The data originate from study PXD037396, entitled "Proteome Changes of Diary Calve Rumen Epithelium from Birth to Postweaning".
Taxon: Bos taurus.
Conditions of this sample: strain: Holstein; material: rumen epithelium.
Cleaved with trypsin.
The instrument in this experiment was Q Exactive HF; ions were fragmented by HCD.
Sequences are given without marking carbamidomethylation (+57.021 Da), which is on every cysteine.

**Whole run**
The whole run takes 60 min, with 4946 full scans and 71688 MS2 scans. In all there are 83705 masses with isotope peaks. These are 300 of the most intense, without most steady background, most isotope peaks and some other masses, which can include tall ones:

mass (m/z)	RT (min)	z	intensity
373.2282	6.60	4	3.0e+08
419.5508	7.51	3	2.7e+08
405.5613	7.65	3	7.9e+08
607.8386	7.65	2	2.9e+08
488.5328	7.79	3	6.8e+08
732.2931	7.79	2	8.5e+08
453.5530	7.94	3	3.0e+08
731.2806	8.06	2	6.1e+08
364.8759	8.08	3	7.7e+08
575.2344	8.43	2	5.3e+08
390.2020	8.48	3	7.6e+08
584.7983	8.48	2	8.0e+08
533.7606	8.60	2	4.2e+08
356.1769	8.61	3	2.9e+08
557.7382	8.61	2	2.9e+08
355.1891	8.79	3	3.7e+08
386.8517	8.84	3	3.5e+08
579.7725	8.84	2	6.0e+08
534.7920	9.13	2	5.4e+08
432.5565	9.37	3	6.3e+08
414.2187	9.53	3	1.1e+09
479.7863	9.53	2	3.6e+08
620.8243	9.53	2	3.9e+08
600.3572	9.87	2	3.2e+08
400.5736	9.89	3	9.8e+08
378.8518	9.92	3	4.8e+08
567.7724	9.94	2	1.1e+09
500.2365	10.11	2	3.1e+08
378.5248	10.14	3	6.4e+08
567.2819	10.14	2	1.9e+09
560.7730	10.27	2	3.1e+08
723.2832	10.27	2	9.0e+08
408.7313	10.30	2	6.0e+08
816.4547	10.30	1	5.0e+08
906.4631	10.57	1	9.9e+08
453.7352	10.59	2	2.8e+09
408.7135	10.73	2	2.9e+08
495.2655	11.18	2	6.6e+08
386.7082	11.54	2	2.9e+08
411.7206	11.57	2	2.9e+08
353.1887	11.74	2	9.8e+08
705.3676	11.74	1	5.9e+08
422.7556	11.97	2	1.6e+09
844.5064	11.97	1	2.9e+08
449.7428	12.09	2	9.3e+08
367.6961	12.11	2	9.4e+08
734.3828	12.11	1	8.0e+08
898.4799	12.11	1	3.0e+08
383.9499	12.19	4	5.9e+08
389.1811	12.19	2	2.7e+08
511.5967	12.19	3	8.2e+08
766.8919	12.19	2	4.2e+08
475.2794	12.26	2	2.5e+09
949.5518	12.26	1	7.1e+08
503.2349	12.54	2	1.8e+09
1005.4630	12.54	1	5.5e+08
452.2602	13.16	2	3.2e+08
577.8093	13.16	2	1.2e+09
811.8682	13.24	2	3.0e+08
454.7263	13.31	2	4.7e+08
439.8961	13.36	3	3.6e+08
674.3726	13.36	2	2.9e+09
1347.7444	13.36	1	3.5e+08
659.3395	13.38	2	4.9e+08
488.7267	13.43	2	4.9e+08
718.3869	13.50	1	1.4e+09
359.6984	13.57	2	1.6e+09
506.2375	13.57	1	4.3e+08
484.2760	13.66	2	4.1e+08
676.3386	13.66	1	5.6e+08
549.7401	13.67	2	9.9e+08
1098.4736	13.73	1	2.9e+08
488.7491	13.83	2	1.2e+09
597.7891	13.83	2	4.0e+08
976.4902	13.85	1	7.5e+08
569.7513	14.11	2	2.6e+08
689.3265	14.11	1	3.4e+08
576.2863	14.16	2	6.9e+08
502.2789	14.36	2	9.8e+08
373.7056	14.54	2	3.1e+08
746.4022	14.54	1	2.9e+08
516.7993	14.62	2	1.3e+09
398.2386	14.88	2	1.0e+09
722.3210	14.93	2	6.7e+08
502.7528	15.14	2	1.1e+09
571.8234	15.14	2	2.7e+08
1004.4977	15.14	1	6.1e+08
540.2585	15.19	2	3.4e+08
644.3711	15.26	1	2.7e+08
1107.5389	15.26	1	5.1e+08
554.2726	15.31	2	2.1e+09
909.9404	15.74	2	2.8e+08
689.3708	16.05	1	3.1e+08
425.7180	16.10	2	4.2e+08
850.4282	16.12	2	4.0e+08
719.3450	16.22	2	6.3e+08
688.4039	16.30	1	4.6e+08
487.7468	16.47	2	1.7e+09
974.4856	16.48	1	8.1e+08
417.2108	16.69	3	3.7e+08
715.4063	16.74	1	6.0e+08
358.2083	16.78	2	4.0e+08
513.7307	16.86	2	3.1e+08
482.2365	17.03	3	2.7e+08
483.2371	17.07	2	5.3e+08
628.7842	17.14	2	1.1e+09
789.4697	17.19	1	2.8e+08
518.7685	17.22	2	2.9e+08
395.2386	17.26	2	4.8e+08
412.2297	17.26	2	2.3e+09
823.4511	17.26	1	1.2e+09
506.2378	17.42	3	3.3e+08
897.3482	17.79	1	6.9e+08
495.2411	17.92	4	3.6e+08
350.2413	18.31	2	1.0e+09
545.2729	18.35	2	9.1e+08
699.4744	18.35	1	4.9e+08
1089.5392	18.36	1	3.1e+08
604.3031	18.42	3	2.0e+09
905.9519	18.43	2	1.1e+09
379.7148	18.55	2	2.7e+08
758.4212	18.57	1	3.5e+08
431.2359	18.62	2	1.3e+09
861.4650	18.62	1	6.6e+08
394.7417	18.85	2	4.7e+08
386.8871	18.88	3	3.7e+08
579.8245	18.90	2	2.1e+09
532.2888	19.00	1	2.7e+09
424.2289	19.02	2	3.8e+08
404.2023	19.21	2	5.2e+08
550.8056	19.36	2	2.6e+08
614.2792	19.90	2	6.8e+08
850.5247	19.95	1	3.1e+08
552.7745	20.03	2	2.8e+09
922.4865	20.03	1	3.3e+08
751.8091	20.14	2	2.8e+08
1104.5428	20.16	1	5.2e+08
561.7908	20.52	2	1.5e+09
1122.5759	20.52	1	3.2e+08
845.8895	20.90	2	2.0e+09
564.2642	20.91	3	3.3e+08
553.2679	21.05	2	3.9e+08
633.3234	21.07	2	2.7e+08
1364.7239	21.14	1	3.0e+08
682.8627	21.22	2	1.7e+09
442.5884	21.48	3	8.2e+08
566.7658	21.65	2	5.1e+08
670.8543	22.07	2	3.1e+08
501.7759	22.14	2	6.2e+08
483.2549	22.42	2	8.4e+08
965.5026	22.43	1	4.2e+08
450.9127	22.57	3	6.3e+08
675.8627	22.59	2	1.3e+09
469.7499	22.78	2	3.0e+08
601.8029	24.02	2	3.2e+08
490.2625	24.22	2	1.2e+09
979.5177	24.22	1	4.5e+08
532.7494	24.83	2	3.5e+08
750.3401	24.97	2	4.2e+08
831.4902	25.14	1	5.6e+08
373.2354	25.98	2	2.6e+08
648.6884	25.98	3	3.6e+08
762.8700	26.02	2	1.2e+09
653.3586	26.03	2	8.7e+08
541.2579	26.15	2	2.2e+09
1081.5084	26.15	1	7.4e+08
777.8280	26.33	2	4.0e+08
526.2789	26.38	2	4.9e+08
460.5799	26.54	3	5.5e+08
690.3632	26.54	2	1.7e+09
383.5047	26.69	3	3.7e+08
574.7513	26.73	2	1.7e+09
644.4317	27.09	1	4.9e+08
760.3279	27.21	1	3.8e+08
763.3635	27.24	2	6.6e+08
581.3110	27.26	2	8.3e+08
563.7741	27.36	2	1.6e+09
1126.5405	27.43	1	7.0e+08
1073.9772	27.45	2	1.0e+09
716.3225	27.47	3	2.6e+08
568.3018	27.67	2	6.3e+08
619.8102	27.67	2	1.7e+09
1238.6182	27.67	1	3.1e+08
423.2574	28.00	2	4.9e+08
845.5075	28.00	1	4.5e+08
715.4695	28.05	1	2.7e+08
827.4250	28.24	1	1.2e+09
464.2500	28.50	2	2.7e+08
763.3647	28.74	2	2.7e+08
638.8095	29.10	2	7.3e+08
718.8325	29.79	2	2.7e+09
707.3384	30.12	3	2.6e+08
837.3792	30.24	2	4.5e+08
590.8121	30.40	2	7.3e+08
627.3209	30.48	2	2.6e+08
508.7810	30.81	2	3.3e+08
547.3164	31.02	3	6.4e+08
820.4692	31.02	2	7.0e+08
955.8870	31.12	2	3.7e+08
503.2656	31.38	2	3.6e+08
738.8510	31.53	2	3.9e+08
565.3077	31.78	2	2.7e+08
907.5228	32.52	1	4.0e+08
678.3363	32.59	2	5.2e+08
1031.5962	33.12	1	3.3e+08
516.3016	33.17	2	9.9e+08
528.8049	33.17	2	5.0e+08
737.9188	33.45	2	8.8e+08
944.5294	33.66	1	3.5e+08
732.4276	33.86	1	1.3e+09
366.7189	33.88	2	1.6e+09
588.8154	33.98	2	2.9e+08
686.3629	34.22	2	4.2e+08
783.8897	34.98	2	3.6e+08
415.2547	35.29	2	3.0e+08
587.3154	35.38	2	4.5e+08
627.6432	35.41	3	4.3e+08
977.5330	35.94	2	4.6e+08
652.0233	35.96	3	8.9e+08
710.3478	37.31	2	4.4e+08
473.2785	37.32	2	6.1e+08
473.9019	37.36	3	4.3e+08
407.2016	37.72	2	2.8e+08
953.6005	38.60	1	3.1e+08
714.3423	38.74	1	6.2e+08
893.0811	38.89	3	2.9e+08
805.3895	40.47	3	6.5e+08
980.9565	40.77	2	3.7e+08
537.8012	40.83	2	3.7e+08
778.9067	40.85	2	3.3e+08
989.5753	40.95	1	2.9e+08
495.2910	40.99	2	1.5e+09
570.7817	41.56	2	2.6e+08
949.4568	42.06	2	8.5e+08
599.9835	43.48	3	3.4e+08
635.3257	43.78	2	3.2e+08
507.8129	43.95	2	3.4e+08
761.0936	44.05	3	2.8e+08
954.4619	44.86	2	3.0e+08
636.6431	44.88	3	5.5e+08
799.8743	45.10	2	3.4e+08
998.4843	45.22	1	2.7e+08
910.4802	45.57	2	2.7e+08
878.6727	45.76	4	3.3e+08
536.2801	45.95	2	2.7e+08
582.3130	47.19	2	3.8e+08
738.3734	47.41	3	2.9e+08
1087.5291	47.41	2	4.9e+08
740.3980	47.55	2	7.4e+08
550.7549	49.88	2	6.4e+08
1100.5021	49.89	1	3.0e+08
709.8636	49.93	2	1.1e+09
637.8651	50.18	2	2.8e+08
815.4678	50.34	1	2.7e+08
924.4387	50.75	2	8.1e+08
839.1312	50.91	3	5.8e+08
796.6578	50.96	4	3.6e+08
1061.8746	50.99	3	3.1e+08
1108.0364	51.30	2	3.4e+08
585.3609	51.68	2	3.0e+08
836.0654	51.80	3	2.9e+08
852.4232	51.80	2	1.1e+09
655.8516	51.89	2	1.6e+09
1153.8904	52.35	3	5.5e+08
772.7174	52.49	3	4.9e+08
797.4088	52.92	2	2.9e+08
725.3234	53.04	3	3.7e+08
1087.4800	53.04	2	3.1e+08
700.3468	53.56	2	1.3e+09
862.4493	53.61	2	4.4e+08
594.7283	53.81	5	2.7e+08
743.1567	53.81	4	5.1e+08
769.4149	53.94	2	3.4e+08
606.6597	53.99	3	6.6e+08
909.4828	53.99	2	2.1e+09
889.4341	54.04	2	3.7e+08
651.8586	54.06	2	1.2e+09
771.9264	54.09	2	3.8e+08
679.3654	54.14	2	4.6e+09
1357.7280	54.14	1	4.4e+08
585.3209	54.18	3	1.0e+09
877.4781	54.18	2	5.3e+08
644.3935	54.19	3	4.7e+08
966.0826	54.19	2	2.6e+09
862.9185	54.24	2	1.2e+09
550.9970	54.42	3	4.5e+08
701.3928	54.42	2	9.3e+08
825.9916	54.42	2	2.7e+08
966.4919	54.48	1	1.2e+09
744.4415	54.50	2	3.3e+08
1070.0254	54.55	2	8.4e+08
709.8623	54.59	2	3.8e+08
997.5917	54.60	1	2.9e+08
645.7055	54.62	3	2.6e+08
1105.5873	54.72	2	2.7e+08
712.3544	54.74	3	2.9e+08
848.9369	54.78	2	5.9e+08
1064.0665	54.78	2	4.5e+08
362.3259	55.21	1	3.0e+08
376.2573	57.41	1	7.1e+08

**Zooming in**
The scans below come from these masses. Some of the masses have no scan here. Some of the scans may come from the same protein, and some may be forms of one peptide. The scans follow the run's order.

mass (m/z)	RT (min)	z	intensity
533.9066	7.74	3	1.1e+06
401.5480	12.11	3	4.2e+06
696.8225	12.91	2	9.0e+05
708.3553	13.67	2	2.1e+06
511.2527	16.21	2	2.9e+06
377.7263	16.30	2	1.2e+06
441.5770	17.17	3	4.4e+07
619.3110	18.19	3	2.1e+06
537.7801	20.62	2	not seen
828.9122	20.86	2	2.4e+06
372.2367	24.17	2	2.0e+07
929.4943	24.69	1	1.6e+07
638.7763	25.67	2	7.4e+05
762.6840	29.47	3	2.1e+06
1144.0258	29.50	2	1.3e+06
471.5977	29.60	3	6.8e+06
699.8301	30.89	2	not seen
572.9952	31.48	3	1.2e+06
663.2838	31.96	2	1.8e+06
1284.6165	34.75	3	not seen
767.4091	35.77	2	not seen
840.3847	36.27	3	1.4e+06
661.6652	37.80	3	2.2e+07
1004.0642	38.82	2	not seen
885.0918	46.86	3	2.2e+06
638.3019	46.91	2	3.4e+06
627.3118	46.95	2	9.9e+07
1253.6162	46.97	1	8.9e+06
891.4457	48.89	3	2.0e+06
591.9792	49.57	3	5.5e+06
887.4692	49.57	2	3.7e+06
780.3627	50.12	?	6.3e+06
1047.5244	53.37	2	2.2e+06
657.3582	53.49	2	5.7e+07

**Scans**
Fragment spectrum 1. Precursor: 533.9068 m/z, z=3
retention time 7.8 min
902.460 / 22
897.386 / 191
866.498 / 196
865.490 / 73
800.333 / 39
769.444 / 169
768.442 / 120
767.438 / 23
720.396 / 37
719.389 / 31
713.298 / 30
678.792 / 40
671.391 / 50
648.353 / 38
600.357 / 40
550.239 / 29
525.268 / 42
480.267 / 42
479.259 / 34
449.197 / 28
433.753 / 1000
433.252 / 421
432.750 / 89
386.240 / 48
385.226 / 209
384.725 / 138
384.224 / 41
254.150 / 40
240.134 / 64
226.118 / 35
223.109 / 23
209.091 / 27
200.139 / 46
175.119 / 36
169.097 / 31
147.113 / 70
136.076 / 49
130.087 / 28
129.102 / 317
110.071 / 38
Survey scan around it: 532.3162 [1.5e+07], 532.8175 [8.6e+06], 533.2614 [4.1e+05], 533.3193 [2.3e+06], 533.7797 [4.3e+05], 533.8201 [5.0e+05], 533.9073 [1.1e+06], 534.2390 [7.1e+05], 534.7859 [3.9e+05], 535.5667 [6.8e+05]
Ion assignments: 175.12 y1 | 550.24 y4 | 713.30 y5 | 800.33 y6 | 897.39 y7 | 449.20 y7^2 | 678.79 y11^2 | 226.12 b2-H2O | 136.08 imm Y
Best match: DKSDEKPSYCNTR
Confidence: strong
Source protein: Prolow-density lipoprotein receptor-related protein 1 (LRP1, E1BGJ0)

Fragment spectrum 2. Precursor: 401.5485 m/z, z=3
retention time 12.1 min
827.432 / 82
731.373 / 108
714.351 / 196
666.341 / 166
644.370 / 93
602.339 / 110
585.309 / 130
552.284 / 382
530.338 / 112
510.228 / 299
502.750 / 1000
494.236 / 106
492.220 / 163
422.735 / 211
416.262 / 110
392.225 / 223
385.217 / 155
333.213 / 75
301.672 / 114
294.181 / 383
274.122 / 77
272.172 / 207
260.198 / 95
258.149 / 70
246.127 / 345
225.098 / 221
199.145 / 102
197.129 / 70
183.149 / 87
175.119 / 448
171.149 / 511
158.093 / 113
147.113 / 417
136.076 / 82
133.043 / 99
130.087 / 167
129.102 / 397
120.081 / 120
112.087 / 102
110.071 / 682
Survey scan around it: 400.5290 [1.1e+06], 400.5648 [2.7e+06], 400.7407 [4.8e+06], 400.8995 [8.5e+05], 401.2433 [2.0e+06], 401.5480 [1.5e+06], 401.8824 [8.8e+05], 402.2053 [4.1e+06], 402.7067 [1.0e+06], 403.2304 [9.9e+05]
Ion assignments: 175.12 y1 | 272.17 y2 | 602.34 y5 | 301.67 y5^2 | 731.37 y6 | 422.74 y7^2 | 502.75 y8^2 | 552.28 y9^2 | 199.15 b2 | 158.09 y1-NH3 | 585.31 y5-NH3 | 714.35 y6-NH3 | 827.43 y7-NH3 | 494.24 y8-NH3^2 | 171.15 a2 | 246.13 int(CL-CO) | 274.12 int(CL) | 112.09 imm R-NH3 | 133.04 imm C(cam)
Best match: VVCLESSRPR
Confidence: very strong
Source protein: LEM domain-containing protein 2 (LEMD2, E1B828)

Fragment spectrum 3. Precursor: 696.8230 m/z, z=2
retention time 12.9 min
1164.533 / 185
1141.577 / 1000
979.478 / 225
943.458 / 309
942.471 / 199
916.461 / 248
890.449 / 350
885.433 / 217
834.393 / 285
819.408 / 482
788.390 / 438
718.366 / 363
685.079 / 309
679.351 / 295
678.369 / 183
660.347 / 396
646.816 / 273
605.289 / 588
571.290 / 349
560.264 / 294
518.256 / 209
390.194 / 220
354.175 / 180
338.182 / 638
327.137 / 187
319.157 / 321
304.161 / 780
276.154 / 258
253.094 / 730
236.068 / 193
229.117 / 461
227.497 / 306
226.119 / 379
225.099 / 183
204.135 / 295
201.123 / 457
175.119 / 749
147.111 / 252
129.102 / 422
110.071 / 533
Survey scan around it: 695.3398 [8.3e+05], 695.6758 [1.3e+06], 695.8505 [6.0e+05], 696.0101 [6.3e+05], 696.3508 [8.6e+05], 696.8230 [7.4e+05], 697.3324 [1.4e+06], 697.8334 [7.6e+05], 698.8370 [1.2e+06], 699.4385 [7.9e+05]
Ion assignments: 147.11 y1 | 204.14 y2 | 319.16 y3 | 390.19 y4 | 518.26 y6 | 605.29 y7 | 718.37 y8 | 819.41 y9 | 890.45 y10 | 1164.53 y12 | 229.12 b2 | 129.10 y1-H2O | 201.12 a2
Best match: VENCATLSGAAN(+0.98)GK
Confidence: very strong
Source protein: Tetranectin (CLEC3B, Q2KIS7)

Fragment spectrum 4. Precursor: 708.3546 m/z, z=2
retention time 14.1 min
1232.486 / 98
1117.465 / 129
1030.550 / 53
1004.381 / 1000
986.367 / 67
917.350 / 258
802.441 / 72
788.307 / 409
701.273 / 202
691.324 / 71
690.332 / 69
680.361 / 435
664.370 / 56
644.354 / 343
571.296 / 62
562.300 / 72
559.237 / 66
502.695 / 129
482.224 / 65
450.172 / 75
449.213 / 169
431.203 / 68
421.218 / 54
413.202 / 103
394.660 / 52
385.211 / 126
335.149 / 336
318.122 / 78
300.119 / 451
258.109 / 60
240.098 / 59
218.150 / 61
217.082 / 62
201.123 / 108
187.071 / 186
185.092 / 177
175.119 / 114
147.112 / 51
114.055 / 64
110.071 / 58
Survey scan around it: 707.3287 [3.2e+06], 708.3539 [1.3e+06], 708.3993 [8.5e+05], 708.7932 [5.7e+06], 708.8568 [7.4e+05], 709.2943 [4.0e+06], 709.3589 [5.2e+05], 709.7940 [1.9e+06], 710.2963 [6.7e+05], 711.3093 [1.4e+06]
Ion assignments: 147.11 y1 | 218.15 y2 | 802.44 y7 | 1030.55 y9 | 258.11 b2 | 201.12 y2-NH3 | 571.30 y10-NH3^2 | 240.10 b2-H2O
Best match: EQQEVADRLEAK
Confidence: strong
Source protein: Serine hydrolase RBBP9 (RBBP9, A0AAA9SZ65)

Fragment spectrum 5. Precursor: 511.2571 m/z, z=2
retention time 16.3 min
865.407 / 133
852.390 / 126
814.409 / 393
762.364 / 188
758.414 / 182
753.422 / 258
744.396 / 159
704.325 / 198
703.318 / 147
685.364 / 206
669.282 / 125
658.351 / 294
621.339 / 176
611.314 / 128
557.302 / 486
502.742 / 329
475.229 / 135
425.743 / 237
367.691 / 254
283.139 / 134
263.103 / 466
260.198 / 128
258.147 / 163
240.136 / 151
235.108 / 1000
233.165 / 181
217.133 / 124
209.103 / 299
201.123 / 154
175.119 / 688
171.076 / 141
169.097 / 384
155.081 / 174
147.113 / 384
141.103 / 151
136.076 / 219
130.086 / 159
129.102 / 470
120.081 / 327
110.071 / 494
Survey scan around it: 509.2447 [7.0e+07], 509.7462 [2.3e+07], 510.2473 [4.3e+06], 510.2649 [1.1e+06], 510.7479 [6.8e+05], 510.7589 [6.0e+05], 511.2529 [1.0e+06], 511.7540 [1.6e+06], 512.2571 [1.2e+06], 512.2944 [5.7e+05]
Ion assignments: 175.12 y1 | 621.34 y5 | 865.41 y7 | 502.74 prec-NH3^2 | 120.08 imm F
Best match: REDLGFER
Confidence: strong
Source protein: SAFB-like transcription modulator (SLTM, A0A3Q1NB02)

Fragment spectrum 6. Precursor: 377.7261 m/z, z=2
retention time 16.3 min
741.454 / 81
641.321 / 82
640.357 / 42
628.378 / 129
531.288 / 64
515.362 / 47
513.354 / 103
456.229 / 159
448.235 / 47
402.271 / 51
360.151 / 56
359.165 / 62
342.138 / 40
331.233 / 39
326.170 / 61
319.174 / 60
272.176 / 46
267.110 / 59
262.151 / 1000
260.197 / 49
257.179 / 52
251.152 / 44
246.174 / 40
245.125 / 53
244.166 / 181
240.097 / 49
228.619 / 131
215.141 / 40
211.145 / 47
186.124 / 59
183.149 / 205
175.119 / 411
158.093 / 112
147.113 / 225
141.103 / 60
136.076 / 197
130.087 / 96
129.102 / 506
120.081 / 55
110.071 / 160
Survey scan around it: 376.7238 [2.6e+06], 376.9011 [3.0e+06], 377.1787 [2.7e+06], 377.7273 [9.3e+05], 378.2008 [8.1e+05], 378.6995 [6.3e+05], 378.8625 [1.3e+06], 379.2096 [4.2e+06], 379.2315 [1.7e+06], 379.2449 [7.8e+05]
Ion assignments: 147.11 y1 | 260.20 y2 | 331.23 y3 | 402.27 y4 | 240.10 b2 | 129.10 y1-H2O | 130.09 y1-NH3
Best match: (-17.03)-QQIAALK
Confidence: strong
Source protein: Poly [ADP-ribose] polymerase (PARP3, A0ABI0NT85)

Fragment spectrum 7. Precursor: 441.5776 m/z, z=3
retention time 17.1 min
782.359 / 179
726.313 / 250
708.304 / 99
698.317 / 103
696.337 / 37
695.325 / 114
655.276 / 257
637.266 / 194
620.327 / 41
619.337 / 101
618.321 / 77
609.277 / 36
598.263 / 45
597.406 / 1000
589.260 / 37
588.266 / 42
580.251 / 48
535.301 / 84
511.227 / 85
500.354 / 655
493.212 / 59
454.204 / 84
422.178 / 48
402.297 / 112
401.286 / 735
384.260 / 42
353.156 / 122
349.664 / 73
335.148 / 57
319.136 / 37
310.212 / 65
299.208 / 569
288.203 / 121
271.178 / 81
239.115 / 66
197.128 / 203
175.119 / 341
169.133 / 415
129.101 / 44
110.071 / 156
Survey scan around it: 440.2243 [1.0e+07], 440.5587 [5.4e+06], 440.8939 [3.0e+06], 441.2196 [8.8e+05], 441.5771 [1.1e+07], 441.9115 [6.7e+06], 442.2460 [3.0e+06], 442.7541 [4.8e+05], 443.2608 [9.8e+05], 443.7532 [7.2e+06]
Ion assignments: no ion series assigned
Best match: no reliable match

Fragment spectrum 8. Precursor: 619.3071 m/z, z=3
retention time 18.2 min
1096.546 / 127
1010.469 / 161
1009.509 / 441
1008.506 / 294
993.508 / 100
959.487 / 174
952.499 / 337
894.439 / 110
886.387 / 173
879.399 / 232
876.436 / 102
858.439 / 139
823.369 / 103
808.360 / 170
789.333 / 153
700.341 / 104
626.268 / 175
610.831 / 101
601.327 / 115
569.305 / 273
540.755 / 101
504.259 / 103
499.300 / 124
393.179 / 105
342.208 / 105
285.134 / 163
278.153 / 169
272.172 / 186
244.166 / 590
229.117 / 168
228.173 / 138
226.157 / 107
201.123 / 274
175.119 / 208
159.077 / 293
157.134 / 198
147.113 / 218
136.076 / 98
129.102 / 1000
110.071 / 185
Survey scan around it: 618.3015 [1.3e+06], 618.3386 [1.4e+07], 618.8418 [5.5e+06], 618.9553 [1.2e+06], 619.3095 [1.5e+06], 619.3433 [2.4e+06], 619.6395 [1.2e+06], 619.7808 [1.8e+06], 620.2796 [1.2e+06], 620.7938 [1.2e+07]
Ion assignments: 175.12 y1 | 499.30 y4 | 858.44 y8 | 959.49 y9 | 1096.55 y10 | 159.08 b2 | 569.31 y5-NH3 | 879.40 b9-H2O | 110.07 imm H
Best match: TGAGMITQHTSNASPINR
Confidence: strong
Source protein: SAFB-like transcription modulator (SLTM, A0A3Q1NB02)

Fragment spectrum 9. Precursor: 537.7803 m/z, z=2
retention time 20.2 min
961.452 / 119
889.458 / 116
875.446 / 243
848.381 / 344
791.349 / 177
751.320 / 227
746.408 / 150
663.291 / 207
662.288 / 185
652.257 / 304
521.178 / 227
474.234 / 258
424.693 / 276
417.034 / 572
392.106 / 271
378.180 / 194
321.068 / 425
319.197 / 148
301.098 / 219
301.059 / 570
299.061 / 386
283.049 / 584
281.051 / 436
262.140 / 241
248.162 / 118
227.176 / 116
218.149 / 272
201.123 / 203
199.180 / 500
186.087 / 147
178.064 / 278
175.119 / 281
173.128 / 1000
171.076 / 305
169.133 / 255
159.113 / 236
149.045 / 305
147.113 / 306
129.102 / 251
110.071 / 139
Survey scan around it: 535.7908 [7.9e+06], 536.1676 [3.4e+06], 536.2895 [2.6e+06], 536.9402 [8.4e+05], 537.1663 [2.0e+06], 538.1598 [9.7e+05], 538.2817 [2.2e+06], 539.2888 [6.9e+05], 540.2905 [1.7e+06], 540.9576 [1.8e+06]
Ion assignments: 147.11 y1 | 248.16 y2 | 652.26 y5 | 751.32 y6 | 848.38 y7 | 424.69 y7^2 | 961.45 y8 | 227.18 b2 | 129.10 y1-H2O | 199.18 a2
Best match: LLPVDCETK
Confidence: very strong
Source protein: LEM domain-containing protein 2 (LEMD2, E1B828)

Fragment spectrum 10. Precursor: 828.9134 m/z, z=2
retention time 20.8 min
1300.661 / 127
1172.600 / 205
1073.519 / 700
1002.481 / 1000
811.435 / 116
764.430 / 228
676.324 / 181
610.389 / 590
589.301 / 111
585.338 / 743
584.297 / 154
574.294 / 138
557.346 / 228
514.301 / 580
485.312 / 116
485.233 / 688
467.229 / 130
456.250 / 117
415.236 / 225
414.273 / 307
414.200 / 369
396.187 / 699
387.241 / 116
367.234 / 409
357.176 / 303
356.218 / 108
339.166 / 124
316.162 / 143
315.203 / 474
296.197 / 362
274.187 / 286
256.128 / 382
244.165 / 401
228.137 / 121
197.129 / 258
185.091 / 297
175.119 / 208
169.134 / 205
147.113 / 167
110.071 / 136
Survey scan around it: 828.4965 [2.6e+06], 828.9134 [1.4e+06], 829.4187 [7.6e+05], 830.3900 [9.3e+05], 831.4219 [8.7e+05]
Ion assignments: 147.11 y1 | 676.32 y7 | 1002.48 y11 | 1073.52 y12 | 1172.60 y13 | 1300.66 y15 | 185.09 b2 | 256.13 b3 | 357.18 b4 | 414.20 b5 | 485.23 b6 | 584.30 b7 | 339.17 b4-H2O | 396.19 b5-H2O | 467.23 b6-H2O | 228.14 a3
Best match: (+42.01)-AAATGAVAPSAASGQAEGK
Confidence: very strong
Source protein: SAFB-like transcription modulator (SLTM, A0A3Q1NB02)

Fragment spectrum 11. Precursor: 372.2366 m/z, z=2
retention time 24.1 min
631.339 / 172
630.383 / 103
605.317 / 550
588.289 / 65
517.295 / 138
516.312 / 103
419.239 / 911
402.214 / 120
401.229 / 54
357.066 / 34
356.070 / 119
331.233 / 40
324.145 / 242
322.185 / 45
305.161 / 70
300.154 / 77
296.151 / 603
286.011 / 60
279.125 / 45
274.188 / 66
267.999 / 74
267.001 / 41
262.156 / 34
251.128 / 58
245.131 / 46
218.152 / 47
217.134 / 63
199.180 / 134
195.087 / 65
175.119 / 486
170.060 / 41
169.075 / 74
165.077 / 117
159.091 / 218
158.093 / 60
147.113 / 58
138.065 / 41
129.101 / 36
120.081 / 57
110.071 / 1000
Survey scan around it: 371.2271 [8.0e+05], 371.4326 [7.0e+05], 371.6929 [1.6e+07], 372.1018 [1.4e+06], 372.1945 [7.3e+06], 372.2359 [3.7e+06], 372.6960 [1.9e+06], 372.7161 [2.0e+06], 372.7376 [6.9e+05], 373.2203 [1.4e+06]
Ion assignments: 147.11 y1 | 218.15 y2 | 331.23 y3 | 517.30 y5 | 630.38 y6 | 129.10 y1-H2O | 199.18 a2
Best match: LLADLAK
Confidence: moderate
Lower-ranked matches: LIGELAK (very weak)
Source protein: NmrA-like family domain-containing protein 1 (NMRAL1, Q0VCN1), if the peptide is right

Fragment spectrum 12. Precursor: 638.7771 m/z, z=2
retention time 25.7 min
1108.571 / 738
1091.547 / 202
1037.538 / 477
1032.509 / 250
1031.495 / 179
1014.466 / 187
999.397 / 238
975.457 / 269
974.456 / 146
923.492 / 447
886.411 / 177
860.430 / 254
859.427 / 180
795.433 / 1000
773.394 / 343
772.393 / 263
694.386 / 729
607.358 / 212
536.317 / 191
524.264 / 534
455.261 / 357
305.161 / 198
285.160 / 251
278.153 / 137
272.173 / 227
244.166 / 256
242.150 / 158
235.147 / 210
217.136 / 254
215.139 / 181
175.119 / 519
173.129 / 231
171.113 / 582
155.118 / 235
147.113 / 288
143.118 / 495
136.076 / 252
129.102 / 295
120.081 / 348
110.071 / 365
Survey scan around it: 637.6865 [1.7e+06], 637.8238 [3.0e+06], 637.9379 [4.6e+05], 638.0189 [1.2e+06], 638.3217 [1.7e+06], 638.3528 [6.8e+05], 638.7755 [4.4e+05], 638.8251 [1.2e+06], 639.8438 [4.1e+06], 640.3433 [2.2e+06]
Ion assignments: 147.11 y1 | 278.15 y2 | 1014.47 y9 | 999.40 b9 | 129.10 y1-H2O | 120.08 imm F
Best match: FDDAVVQSDMK, carrying a sodium ion in place of a proton (+21.982 Da) at an undetermined site
Confidence: very weak
Source protein: Heat shock cognate 71 kDa protein (HSPA8, P19120), if the peptide is right

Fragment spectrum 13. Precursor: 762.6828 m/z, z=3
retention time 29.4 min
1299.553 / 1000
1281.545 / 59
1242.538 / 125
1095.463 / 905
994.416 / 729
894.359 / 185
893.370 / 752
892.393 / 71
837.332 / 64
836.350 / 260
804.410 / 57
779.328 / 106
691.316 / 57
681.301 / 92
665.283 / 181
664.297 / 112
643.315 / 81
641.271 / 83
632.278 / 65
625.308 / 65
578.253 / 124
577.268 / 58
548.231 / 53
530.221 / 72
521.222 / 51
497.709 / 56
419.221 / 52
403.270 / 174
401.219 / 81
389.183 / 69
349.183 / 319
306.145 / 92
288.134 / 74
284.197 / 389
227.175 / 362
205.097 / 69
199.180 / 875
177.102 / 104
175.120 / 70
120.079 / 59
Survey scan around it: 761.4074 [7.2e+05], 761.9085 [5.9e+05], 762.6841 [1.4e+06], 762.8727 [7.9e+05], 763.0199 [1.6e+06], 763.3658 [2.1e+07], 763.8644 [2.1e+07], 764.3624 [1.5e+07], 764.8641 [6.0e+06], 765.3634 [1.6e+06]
Ion assignments: 175.12 y1 | 577.27 y4 | 691.32 y5 | 804.41 y6 | 681.30 y11^2 | 306.15 b3 | 643.32 b6 | 288.13 b3-H2O | 625.31 b6-H2O | 120.08 imm F
Best match: TGFHTVPGQPGCQDINECLR
Confidence: strong
Source protein: Prolow-density lipoprotein receptor-related protein 1 (LRP1, E1BGJ0)

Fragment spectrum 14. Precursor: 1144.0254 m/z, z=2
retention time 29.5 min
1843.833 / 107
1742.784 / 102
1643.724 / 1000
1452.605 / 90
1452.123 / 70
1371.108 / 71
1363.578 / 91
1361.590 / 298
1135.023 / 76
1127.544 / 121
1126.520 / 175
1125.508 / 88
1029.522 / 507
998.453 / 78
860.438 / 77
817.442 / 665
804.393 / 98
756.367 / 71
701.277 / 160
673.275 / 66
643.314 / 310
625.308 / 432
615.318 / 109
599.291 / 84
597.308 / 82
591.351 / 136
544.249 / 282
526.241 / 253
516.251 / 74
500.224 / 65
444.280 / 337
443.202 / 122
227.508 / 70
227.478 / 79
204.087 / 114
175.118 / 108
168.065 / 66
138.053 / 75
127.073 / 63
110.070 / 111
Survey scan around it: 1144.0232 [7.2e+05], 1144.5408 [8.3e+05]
Ion assignments: 175.12 y1 | 804.39 y6 | 1361.59 y11 | 1643.72 y14 | 1742.78 y15 | 1843.83 y16 | 443.20 b4 | 544.25 b5 | 643.31 b6 | 526.24 b5-H2O | 625.31 b6-H2O | 516.25 a5 | 615.32 a6 | 110.07 imm H
Best match: TGFHTVPGQPGCQDINECLR as its M+1 isotope
Confidence: strong
Source protein: Prolow-density lipoprotein receptor-related protein 1 (LRP1, E1BGJ0)

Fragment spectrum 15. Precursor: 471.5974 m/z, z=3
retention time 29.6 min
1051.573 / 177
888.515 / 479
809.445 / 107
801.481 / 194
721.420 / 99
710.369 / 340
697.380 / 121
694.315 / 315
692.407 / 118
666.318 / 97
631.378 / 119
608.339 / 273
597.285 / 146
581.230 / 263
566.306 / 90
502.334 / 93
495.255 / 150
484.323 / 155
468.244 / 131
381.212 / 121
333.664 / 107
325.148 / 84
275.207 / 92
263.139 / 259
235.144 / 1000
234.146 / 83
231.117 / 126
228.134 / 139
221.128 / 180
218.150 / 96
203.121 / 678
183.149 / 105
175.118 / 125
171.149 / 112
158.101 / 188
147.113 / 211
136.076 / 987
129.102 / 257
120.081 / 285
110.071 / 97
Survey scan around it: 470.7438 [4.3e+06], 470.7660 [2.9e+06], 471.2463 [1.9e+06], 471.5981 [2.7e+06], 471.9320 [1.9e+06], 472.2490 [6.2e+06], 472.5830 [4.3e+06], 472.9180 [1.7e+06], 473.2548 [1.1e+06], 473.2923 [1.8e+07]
Ion assignments: 147.11 y1 | 275.21 y2 | 502.33 y4 | 631.38 y5 | 801.48 y7 | 888.52 y8 | 1051.57 y9 | 263.14 b2 | 129.10 y1-H2O | 484.32 y4-H2O | 235.14 a2 | 228.13 int(NI) | 136.08 imm Y
Best match: YVVYSGLENIKK
Confidence: very strong
Source protein: NmrA-like family domain-containing protein 1 (NMRAL1, Q0VCN1)
Looks chimeric with: AEHDQLLLNYAK, 3+, precursor 472.25. Ions: 218.15 y2 | 381.21 y3 | 495.26 y4 | 581.23 b5 | 608.34 y5 | 694.32 b6 | 721.42 y6

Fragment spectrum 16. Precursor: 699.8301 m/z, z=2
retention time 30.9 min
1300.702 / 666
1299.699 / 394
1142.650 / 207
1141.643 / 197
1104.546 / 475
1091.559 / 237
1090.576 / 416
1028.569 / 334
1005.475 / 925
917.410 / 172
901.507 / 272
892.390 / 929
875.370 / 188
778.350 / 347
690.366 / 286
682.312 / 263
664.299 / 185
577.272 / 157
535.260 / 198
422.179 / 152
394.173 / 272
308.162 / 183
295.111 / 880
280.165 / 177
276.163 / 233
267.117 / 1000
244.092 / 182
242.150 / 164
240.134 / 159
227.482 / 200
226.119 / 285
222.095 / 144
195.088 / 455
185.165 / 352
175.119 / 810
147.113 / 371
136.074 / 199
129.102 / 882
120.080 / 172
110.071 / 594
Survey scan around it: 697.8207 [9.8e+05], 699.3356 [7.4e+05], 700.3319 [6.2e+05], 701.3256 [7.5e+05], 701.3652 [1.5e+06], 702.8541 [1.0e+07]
Ion assignments: 175.12 y1 | 422.18 y3 | 535.26 y4 | 664.30 y5 | 778.35 y6 | 892.39 y7 | 1005.48 y8 | 1104.55 y9 | 295.11 b2 | 394.17 b3 | 875.37 y7-NH3 | 267.12 a2 | 244.09 int(NE) | 136.07 imm Y
Best match: MYVINNEICSR
Confidence: very strong
Source protein: Microfibrillar-associated protein 5 (MFAP5, Q28022)

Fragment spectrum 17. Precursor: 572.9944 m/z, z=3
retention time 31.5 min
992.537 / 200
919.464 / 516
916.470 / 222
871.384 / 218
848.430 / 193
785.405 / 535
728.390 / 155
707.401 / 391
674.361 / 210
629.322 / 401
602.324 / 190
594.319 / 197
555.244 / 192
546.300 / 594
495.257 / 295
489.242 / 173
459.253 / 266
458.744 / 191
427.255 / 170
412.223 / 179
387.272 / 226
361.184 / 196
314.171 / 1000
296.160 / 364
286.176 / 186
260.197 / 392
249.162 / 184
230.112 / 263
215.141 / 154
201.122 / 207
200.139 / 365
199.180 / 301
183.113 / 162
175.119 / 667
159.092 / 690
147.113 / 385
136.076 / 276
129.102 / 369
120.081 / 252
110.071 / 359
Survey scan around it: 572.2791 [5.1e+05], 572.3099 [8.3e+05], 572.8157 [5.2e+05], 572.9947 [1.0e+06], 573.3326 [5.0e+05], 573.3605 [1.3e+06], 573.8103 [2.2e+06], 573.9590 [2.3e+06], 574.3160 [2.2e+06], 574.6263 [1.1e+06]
Ion assignments: 175.12 y1 | 546.30 y6 | 674.36 y7 | 785.41 y9-NH3 | 120.08 imm F
Best match: KLVVVFGATGAQGGSVAR
Confidence: weak
Source protein: NmrA-like family domain-containing protein 1 (NMRAL1, Q0VCN1), if the peptide is right

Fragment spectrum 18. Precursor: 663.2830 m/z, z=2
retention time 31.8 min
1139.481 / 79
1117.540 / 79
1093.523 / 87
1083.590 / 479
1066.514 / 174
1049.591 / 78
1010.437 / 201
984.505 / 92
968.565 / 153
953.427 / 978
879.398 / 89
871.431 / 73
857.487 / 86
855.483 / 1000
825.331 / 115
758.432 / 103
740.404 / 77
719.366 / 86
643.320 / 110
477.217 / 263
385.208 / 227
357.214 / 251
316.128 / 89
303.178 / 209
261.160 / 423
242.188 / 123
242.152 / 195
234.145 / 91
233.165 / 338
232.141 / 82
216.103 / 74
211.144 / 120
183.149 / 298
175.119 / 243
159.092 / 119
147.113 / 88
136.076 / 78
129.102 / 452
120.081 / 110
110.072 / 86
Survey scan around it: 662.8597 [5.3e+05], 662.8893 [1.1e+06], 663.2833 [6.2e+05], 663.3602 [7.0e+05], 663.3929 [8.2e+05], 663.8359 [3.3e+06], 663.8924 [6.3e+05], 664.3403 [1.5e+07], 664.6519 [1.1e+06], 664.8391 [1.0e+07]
Ion assignments: 175.12 y1 | 303.18 y2 | 719.37 y6 | 879.40 y7 | 1010.44 y8 | 1139.48 y9 | 316.13 b2 | 159.09 imm W
Best match: WEMCTSIDQR
Confidence: strong
Source protein: Tissue alpha-L-fucosidase (FUCA1, Q2KIM0)

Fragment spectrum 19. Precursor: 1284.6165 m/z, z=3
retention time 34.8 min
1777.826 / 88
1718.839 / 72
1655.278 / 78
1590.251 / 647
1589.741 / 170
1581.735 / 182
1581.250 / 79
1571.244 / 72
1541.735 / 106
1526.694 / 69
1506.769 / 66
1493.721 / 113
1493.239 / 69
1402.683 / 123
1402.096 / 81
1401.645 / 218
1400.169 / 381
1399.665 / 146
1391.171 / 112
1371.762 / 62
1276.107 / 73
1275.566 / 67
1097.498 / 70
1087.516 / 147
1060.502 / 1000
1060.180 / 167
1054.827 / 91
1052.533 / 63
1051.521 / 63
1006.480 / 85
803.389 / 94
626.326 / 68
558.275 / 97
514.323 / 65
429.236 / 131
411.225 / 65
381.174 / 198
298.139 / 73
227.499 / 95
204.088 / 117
Ion assignments: 803.39 y9 | 1402.68 y14 | 1399.67 y28^2 | 1589.74 y32^2 | 429.24 b4 | 1051.52 b10 | 1391.17 y28-NH3^2 | 1581.25 y32-NH3^2 | 411.23 b4-H2O | 1052.53 b10 iso1 | 1400.17 y28^2 iso1 | 1590.25 y32^2 iso1
Best match: LLDSLEPPGEPGPSSSIPENDTVDGREEKPAAADSSGK as its M+3 isotope
Confidence: weak
Source protein: Trafficking from ER to golgi regulator (TFG, A0A3Q1LKM6), if the peptide is right

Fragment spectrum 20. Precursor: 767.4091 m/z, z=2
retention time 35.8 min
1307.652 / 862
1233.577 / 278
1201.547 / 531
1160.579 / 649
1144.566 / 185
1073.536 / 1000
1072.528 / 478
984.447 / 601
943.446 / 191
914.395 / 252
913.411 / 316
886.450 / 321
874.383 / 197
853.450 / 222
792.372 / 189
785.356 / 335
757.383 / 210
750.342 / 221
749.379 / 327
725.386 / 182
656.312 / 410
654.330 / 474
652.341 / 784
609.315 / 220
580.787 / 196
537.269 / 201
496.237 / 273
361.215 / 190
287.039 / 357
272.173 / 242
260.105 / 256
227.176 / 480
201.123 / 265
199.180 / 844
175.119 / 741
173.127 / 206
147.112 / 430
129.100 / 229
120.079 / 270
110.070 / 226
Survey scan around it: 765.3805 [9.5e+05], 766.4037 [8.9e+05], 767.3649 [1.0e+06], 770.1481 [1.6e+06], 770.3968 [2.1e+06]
Ion assignments: 175.12 y1 | 361.22 y3 | 853.45 y7 | 1073.54 y9 | 537.27 y9^2 | 1160.58 y10 | 580.79 y10^2 | 1307.65 y11 | 654.33 y11^2 | 227.18 b2 | 792.37 b7-NH3 | 199.18 a2 | 173.13 int(LS-CO) | 201.12 int(LS) | 110.07 imm H | 120.08 imm F
Best match: LIFSGYQNHLSVR
Confidence: very strong
Source protein: CLN6 transmembrane ER protein (CLN6, A0AAA9TZ83)

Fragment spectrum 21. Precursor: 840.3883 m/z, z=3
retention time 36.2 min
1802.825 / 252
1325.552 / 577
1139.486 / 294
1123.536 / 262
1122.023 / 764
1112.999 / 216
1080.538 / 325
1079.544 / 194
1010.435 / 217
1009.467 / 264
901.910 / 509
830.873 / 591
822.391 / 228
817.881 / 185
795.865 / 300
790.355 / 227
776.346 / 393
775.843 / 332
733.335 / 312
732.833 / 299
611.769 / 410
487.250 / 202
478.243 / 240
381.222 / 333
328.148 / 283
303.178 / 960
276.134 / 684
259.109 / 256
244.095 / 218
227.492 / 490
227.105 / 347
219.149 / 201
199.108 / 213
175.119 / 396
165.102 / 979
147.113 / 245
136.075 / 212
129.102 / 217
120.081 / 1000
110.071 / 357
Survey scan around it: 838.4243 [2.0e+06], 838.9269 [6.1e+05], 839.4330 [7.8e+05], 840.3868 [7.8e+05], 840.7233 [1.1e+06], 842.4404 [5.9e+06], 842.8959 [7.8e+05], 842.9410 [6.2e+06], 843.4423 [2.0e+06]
Ion assignments: 175.12 y1 | 303.18 y2 | 1010.44 y8 | 1139.49 y9 | 1325.55 y10 | 795.87 y12^2 | 1802.83 y14 | 901.91 y14^2 | 1122.02 y18^2 | 276.13 b2 | 1113.00 y18-H2O^2 | 259.11 b2-NH3 | 199.11 int(PE-CO) | 227.11 int(PE) | 244.10 int(DQ) | 478.24 int(PDHK) | 110.07 imm H | 120.08 imm F
Best match: FQPETLPDHKWEMCTSIDQR as its M+1 isotope
Confidence: strong
Source protein: Tissue alpha-L-fucosidase (FUCA1, Q2KIM0)

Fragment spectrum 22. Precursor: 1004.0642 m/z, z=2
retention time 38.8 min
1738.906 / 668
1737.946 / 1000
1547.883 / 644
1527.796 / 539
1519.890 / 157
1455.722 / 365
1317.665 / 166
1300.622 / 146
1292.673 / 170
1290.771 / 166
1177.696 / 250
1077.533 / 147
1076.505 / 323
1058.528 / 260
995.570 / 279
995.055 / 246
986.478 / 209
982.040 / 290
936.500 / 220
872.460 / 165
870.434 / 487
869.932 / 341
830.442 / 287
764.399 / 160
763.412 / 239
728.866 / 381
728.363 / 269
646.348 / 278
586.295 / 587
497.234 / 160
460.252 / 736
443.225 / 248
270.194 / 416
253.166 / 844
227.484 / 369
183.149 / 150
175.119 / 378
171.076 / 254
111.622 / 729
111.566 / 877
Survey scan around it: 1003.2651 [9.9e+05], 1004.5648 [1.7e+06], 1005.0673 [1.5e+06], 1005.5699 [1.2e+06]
Ion assignments: 175.12 y1 | 460.25 y4 | 830.44 y7 | 1058.53 y9 | 1317.67 y12 | 1527.80 y14 | 764.40 y14^2 | 1737.95 y16 | 270.19 b2 | 1177.70 b11 | 1290.77 b12 | 1547.88 b14 | 443.23 y4-NH3 | 1300.62 y12-NH3 | 253.17 b2-NH3 | 1519.89 a14 | 995.06 prec-H2O^2 | 995.57 prec-NH3^2
Best match: LRPIPITASVEIQEPSTR
Confidence: strong
Source protein: Integrin alpha-6 (ITGA6, A0AAA9SAT9)

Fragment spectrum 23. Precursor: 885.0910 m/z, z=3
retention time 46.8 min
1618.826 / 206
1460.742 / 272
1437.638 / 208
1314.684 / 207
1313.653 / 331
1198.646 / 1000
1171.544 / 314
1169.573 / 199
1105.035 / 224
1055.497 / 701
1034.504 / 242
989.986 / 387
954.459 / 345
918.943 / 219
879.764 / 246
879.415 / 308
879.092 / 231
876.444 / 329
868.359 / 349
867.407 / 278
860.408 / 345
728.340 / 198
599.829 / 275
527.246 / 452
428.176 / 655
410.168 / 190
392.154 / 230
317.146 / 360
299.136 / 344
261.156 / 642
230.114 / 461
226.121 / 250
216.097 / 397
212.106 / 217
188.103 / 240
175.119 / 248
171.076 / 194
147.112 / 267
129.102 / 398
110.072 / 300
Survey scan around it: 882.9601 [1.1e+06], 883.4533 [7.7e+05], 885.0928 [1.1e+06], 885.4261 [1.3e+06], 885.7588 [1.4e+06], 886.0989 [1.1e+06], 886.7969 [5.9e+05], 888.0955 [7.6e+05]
Ion assignments: 147.11 y1 | 261.16 y2 | 860.41 y7 | 1198.65 y10 | 599.83 y10^2 | 1313.65 y11 | 1460.74 y12 | 1618.83 y14 | 918.94 y16^2 | 989.99 y18^2 | 1055.50 y19^2 | 1105.04 y20^2 | 216.10 b2 | 317.15 b3 | 954.46 b18^2 | 129.10 y1-H2O | 299.14 b3-H2O | 428.18 b4-NH3 | 527.25 b5-NH3 | 728.34 b7-H2O | 1437.64 b14-H2O | 188.10 a2 | 879.09 prec-H2O^3 | 879.42 prec-NH3^3 | 230.11 int(TQ)
Best match: QSTQVMAASMSAFDPLKNQDEINK
Confidence: very strong
Source protein: Trafficking from ER to golgi regulator (TFG, A0A3Q1LKM6)

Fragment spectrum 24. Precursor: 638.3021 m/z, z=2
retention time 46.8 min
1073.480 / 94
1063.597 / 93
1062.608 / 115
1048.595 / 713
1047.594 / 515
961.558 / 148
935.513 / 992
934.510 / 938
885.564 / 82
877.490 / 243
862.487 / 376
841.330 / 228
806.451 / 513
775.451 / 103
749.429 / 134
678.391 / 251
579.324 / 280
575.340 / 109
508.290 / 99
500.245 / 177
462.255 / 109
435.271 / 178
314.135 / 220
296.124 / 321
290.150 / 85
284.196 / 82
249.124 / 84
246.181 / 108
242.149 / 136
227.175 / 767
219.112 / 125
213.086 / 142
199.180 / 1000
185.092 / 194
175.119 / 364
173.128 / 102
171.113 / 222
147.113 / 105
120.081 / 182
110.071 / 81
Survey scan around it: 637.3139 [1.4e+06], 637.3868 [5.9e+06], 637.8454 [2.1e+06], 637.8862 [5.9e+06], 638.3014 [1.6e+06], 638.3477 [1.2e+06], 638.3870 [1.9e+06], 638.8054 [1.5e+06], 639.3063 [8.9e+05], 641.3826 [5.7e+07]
Ion assignments: no ion series assigned
Best match: unidentified

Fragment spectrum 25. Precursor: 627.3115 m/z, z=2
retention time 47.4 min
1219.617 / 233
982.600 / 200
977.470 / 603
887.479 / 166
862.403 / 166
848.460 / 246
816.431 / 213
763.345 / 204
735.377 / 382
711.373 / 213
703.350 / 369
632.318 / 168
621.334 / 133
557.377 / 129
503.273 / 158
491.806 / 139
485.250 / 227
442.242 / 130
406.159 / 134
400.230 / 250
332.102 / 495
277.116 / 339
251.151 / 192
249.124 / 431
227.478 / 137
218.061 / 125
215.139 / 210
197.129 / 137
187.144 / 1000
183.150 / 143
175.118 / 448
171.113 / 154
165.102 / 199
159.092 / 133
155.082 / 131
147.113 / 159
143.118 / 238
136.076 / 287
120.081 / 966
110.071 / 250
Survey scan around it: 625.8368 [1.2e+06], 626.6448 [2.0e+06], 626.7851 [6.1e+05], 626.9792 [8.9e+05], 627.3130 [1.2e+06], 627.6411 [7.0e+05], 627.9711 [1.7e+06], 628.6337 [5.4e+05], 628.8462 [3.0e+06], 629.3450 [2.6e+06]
Ion assignments: 175.12 y1 | 621.33 y5 | 735.38 y6 | 848.46 y7 | 277.12 b2 | 406.16 b3 | 249.12 a2 | 120.08 imm F
Best match: FEELNADLFR
Confidence: very strong
Source protein: Heat shock cognate 71 kDa protein (HSPA8, P19120) (or a close relative)

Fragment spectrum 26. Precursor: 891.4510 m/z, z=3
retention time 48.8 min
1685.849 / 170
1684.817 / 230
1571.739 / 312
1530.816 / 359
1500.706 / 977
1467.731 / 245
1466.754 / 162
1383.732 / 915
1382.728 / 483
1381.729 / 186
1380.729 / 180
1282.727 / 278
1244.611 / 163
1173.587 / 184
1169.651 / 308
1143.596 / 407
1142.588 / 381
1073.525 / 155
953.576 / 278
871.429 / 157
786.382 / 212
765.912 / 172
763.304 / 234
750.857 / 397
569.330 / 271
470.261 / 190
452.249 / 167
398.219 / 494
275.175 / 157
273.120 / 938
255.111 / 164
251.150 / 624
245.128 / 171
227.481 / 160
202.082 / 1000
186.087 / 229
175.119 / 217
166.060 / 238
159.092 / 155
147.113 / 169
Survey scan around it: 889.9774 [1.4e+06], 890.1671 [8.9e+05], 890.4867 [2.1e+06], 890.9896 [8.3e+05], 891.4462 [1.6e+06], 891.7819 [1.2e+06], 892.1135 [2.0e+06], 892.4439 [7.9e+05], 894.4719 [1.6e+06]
Ion assignments: 147.11 y1 | 871.43 y8 | 1073.53 y10 | 1500.71 y14 | 750.86 y14^2 | 1571.74 y15 | 786.38 y15^2 | 1684.82 y16 | 202.08 b2 | 273.12 b3 | 255.11 b3-H2O | 245.13 a3 | 470.26 int(PTGTI) | 569.33 int(PTGTIV) | 159.09 imm W
Best match: NSAFPTGTIVLAPSGWTTHSISNGEK
Confidence: strong
Source protein: Prostaglandin reductase 1 (PTGR1, Q3SZJ4)

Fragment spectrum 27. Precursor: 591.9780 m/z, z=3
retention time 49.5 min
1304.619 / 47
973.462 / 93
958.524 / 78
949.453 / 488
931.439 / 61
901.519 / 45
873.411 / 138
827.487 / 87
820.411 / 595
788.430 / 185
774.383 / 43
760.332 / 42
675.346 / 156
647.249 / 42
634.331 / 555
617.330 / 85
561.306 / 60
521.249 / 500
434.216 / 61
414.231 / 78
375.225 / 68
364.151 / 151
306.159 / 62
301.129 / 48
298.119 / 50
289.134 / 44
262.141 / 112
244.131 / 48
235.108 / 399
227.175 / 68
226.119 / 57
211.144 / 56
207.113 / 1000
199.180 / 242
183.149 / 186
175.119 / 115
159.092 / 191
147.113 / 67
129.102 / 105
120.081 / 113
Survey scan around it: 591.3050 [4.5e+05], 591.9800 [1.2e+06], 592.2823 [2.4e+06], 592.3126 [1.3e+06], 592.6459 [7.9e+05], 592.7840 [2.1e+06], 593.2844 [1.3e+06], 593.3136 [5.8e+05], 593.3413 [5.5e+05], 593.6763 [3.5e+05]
Ion assignments: 147.11 y1 | 262.14 y2 | 375.23 y3 | 561.31 y4 | 675.35 y5 | 788.43 y6 | 901.52 y7 | 1304.62 y10 | 774.38 y12^2 | 227.18 b2 | 873.41 b7 | 129.10 y1-H2O | 244.13 y2-H2O | 199.18 a2 | 159.09 imm W
Best match: ILDKCNEIINWLDK
Confidence: very strong
Source protein: Heat shock cognate 71 kDa protein (HSPA8, P19120)
Looks chimeric with: SFEWLSQMR, 2+, precursor 592.28. Ions: 175.12 y1 | 235.11 b2 | 306.16 y2 | 364.15 b3 | 434.22 y3 | 521.25 y4 | 634.33 y5 | 820.41 y6 | 949.45 y7

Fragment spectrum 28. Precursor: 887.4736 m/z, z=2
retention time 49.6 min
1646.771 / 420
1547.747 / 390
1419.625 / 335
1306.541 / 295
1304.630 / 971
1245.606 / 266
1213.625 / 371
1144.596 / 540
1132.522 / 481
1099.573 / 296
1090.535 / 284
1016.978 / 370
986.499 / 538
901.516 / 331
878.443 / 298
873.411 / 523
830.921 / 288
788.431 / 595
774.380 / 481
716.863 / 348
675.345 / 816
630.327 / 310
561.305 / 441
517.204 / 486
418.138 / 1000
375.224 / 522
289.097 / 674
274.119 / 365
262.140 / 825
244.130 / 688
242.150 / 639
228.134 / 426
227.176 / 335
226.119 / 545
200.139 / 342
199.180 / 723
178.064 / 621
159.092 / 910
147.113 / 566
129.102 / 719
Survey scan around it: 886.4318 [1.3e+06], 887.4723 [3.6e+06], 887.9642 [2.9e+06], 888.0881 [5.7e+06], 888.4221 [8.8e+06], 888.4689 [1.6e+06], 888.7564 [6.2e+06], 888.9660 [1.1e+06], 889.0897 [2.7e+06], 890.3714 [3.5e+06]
Same neutral mass as scan 27, in a different charge state and at about the same time. The peaks in common include that scan's y2, y3, y4, y5, y6, y7, y10 and y12^2.
Ion assignments: 147.11 y1 | 262.14 y2 | 375.22 y3 | 561.31 y4 | 675.35 y5 | 788.43 y6 | 901.52 y7 | 1144.60 y9 | 1304.63 y10 | 716.86 y11^2 | 1547.75 y12 | 774.38 y12^2 | 830.92 y13^2 | 227.18 b2 | 630.33 b5 | 873.41 b7 | 986.50 b8 | 1099.57 b9 | 1213.63 b10 | 129.10 y1-H2O | 244.13 y2-H2O | 199.18 a2 | 200.14 int(IN-CO) | 228.13 int(IN) | 517.20 int(CNEI) | 159.09 imm W
Best match: ILDKCNEIINWLDK
Confidence: strong
Source protein: Heat shock cognate 71 kDa protein (HSPA8, P19120)

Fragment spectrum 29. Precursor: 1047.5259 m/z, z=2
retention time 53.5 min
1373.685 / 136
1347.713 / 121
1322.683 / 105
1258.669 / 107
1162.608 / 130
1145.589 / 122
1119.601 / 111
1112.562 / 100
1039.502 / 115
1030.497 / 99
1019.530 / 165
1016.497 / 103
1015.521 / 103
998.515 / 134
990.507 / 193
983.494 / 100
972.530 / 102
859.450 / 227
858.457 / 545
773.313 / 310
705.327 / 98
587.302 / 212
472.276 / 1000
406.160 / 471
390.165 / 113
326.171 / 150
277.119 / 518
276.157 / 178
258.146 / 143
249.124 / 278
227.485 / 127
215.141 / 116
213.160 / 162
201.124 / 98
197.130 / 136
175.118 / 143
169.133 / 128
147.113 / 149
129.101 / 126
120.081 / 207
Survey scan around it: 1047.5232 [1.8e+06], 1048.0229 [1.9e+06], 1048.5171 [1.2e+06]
Ion assignments: 147.11 y1 | 276.16 y2 | 472.28 y4 | 587.30 y5 | 858.46 y8 | 1162.61 y10 | 277.12 b2 | 406.16 b3 | 129.10 y1-H2O | 258.15 y2-H2O | 998.52 y9-NH3 | 1145.59 y10-NH3 | 1258.67 y11-NH3 | 1373.69 y12-NH3 | 249.12 a2 | 169.13 int(PV-CO) | 197.13 int(PV) | 215.14 int(TL) | 326.17 int(LDP) | 120.08 imm F
Best match: FEELNADLFR(+0.98)GTLDPVEK
Confidence: weak
Source protein: Heat shock cognate 71 kDa protein (HSPA8, P19120), if the peptide is right

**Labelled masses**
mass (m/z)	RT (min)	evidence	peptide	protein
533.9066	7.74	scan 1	DKSDEKPSYCNTR	LRP1
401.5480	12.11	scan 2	VVCLESSRPR	LEMD2
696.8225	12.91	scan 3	VENCATLSGAAN(+0.98)GK	CLEC3B
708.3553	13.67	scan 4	EQQEVADRLEAK	RBBP9
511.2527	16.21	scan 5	REDLGFER	SLTM
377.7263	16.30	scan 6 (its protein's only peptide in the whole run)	(-17.03)-QQIAALK	PARP3 (rests on one peptide)
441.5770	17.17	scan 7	unknown	-
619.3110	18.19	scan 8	TGAGMITQHTSNASPINR	SLTM
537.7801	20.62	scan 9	LLPVDCETK	LEMD2
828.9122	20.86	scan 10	(+42.01)-AAATGAVAPSAASGQAEGK	SLTM
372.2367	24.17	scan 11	LLADLAK (uncertain)	NMRAL1, if the peptide is right
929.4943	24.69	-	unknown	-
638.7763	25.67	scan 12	FDDAVVQSDMK, carrying a sodium ion in place of a proton (+21.982 Da) at an undetermined site (only a guess)	HSPA8, if the peptide is right
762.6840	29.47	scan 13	TGFHTVPGQPGCQDINECLR	LRP1
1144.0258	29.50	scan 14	TGFHTVPGQPGCQDINECLR as its M+1 isotope	LRP1
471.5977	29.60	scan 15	YVVYSGLENIKK	NMRAL1
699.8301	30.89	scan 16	MYVINNEICSR	MFAP5
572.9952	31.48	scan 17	KLVVVFGATGAQGGSVAR (uncertain)	NMRAL1, if the peptide is right
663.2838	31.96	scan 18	WEMCTSIDQR	FUCA1
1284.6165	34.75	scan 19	LLDSLEPPGEPGPSSSIPENDTVDGREEKPAAADSSGK as its M+3 isotope (uncertain)	TFG, if the peptide is right
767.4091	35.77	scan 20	LIFSGYQNHLSVR	CLN6
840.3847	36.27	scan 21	FQPETLPDHKWEMCTSIDQR as its M+1 isotope	FUCA1
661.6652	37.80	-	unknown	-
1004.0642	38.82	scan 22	LRPIPITASVEIQEPSTR	ITGA6
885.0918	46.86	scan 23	QSTQVMAASMSAFDPLKNQDEINK	TFG
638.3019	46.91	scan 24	unknown	-
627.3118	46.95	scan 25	FEELNADLFR	HSPA8 (or a close relative)
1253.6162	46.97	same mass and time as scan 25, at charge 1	FEELNADLFR	HSPA8 (or a close relative)
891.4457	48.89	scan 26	NSAFPTGTIVLAPSGWTTHSISNGEK	PTGR1
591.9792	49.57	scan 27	ILDKCNEIINWLDK	HSPA8
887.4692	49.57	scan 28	ILDKCNEIINWLDK	HSPA8
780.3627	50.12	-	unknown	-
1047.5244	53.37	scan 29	FEELNADLFR(+0.98)GTLDPVEK (only a guess)	HSPA8, if the peptide is right
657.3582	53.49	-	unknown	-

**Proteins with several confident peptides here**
- Scans 1, 13 and 14: 2 peptides of Prolow-density lipoprotein receptor-related protein 1 (LRP1, E1BGJ0). These scans cover residues 2552-2564 and 3813-3832 of its 4546 residues.
- Scans 2 and 9: 2 peptides of LEM domain-containing protein 2 (LEMD2, E1B828). These scans cover residues 240-248 and 345-354 of its 495 residues.
- Scans 5, 8 and 10: 3 peptides of SAFB-like transcription modulator (SLTM, A0A3Q1NB02). These scans cover residues 2-20, 811-818 and 986-1003 of its 1031 residues.
- Scans 18 and 21: 2 peptides of Tissue alpha-L-fucosidase (FUCA1, Q2KIM0). These scans cover residues 286-305 of its 468 residues.
- Scans 25, 27 and 28: 2 peptides of Heat shock cognate 71 kDa protein (HSPA8, P19120). These scans cover residues 302-311 and 570-583 of its 650 residues. 1 of the peptides could also come from a close relative. Scans 12 and 29 may belong here too.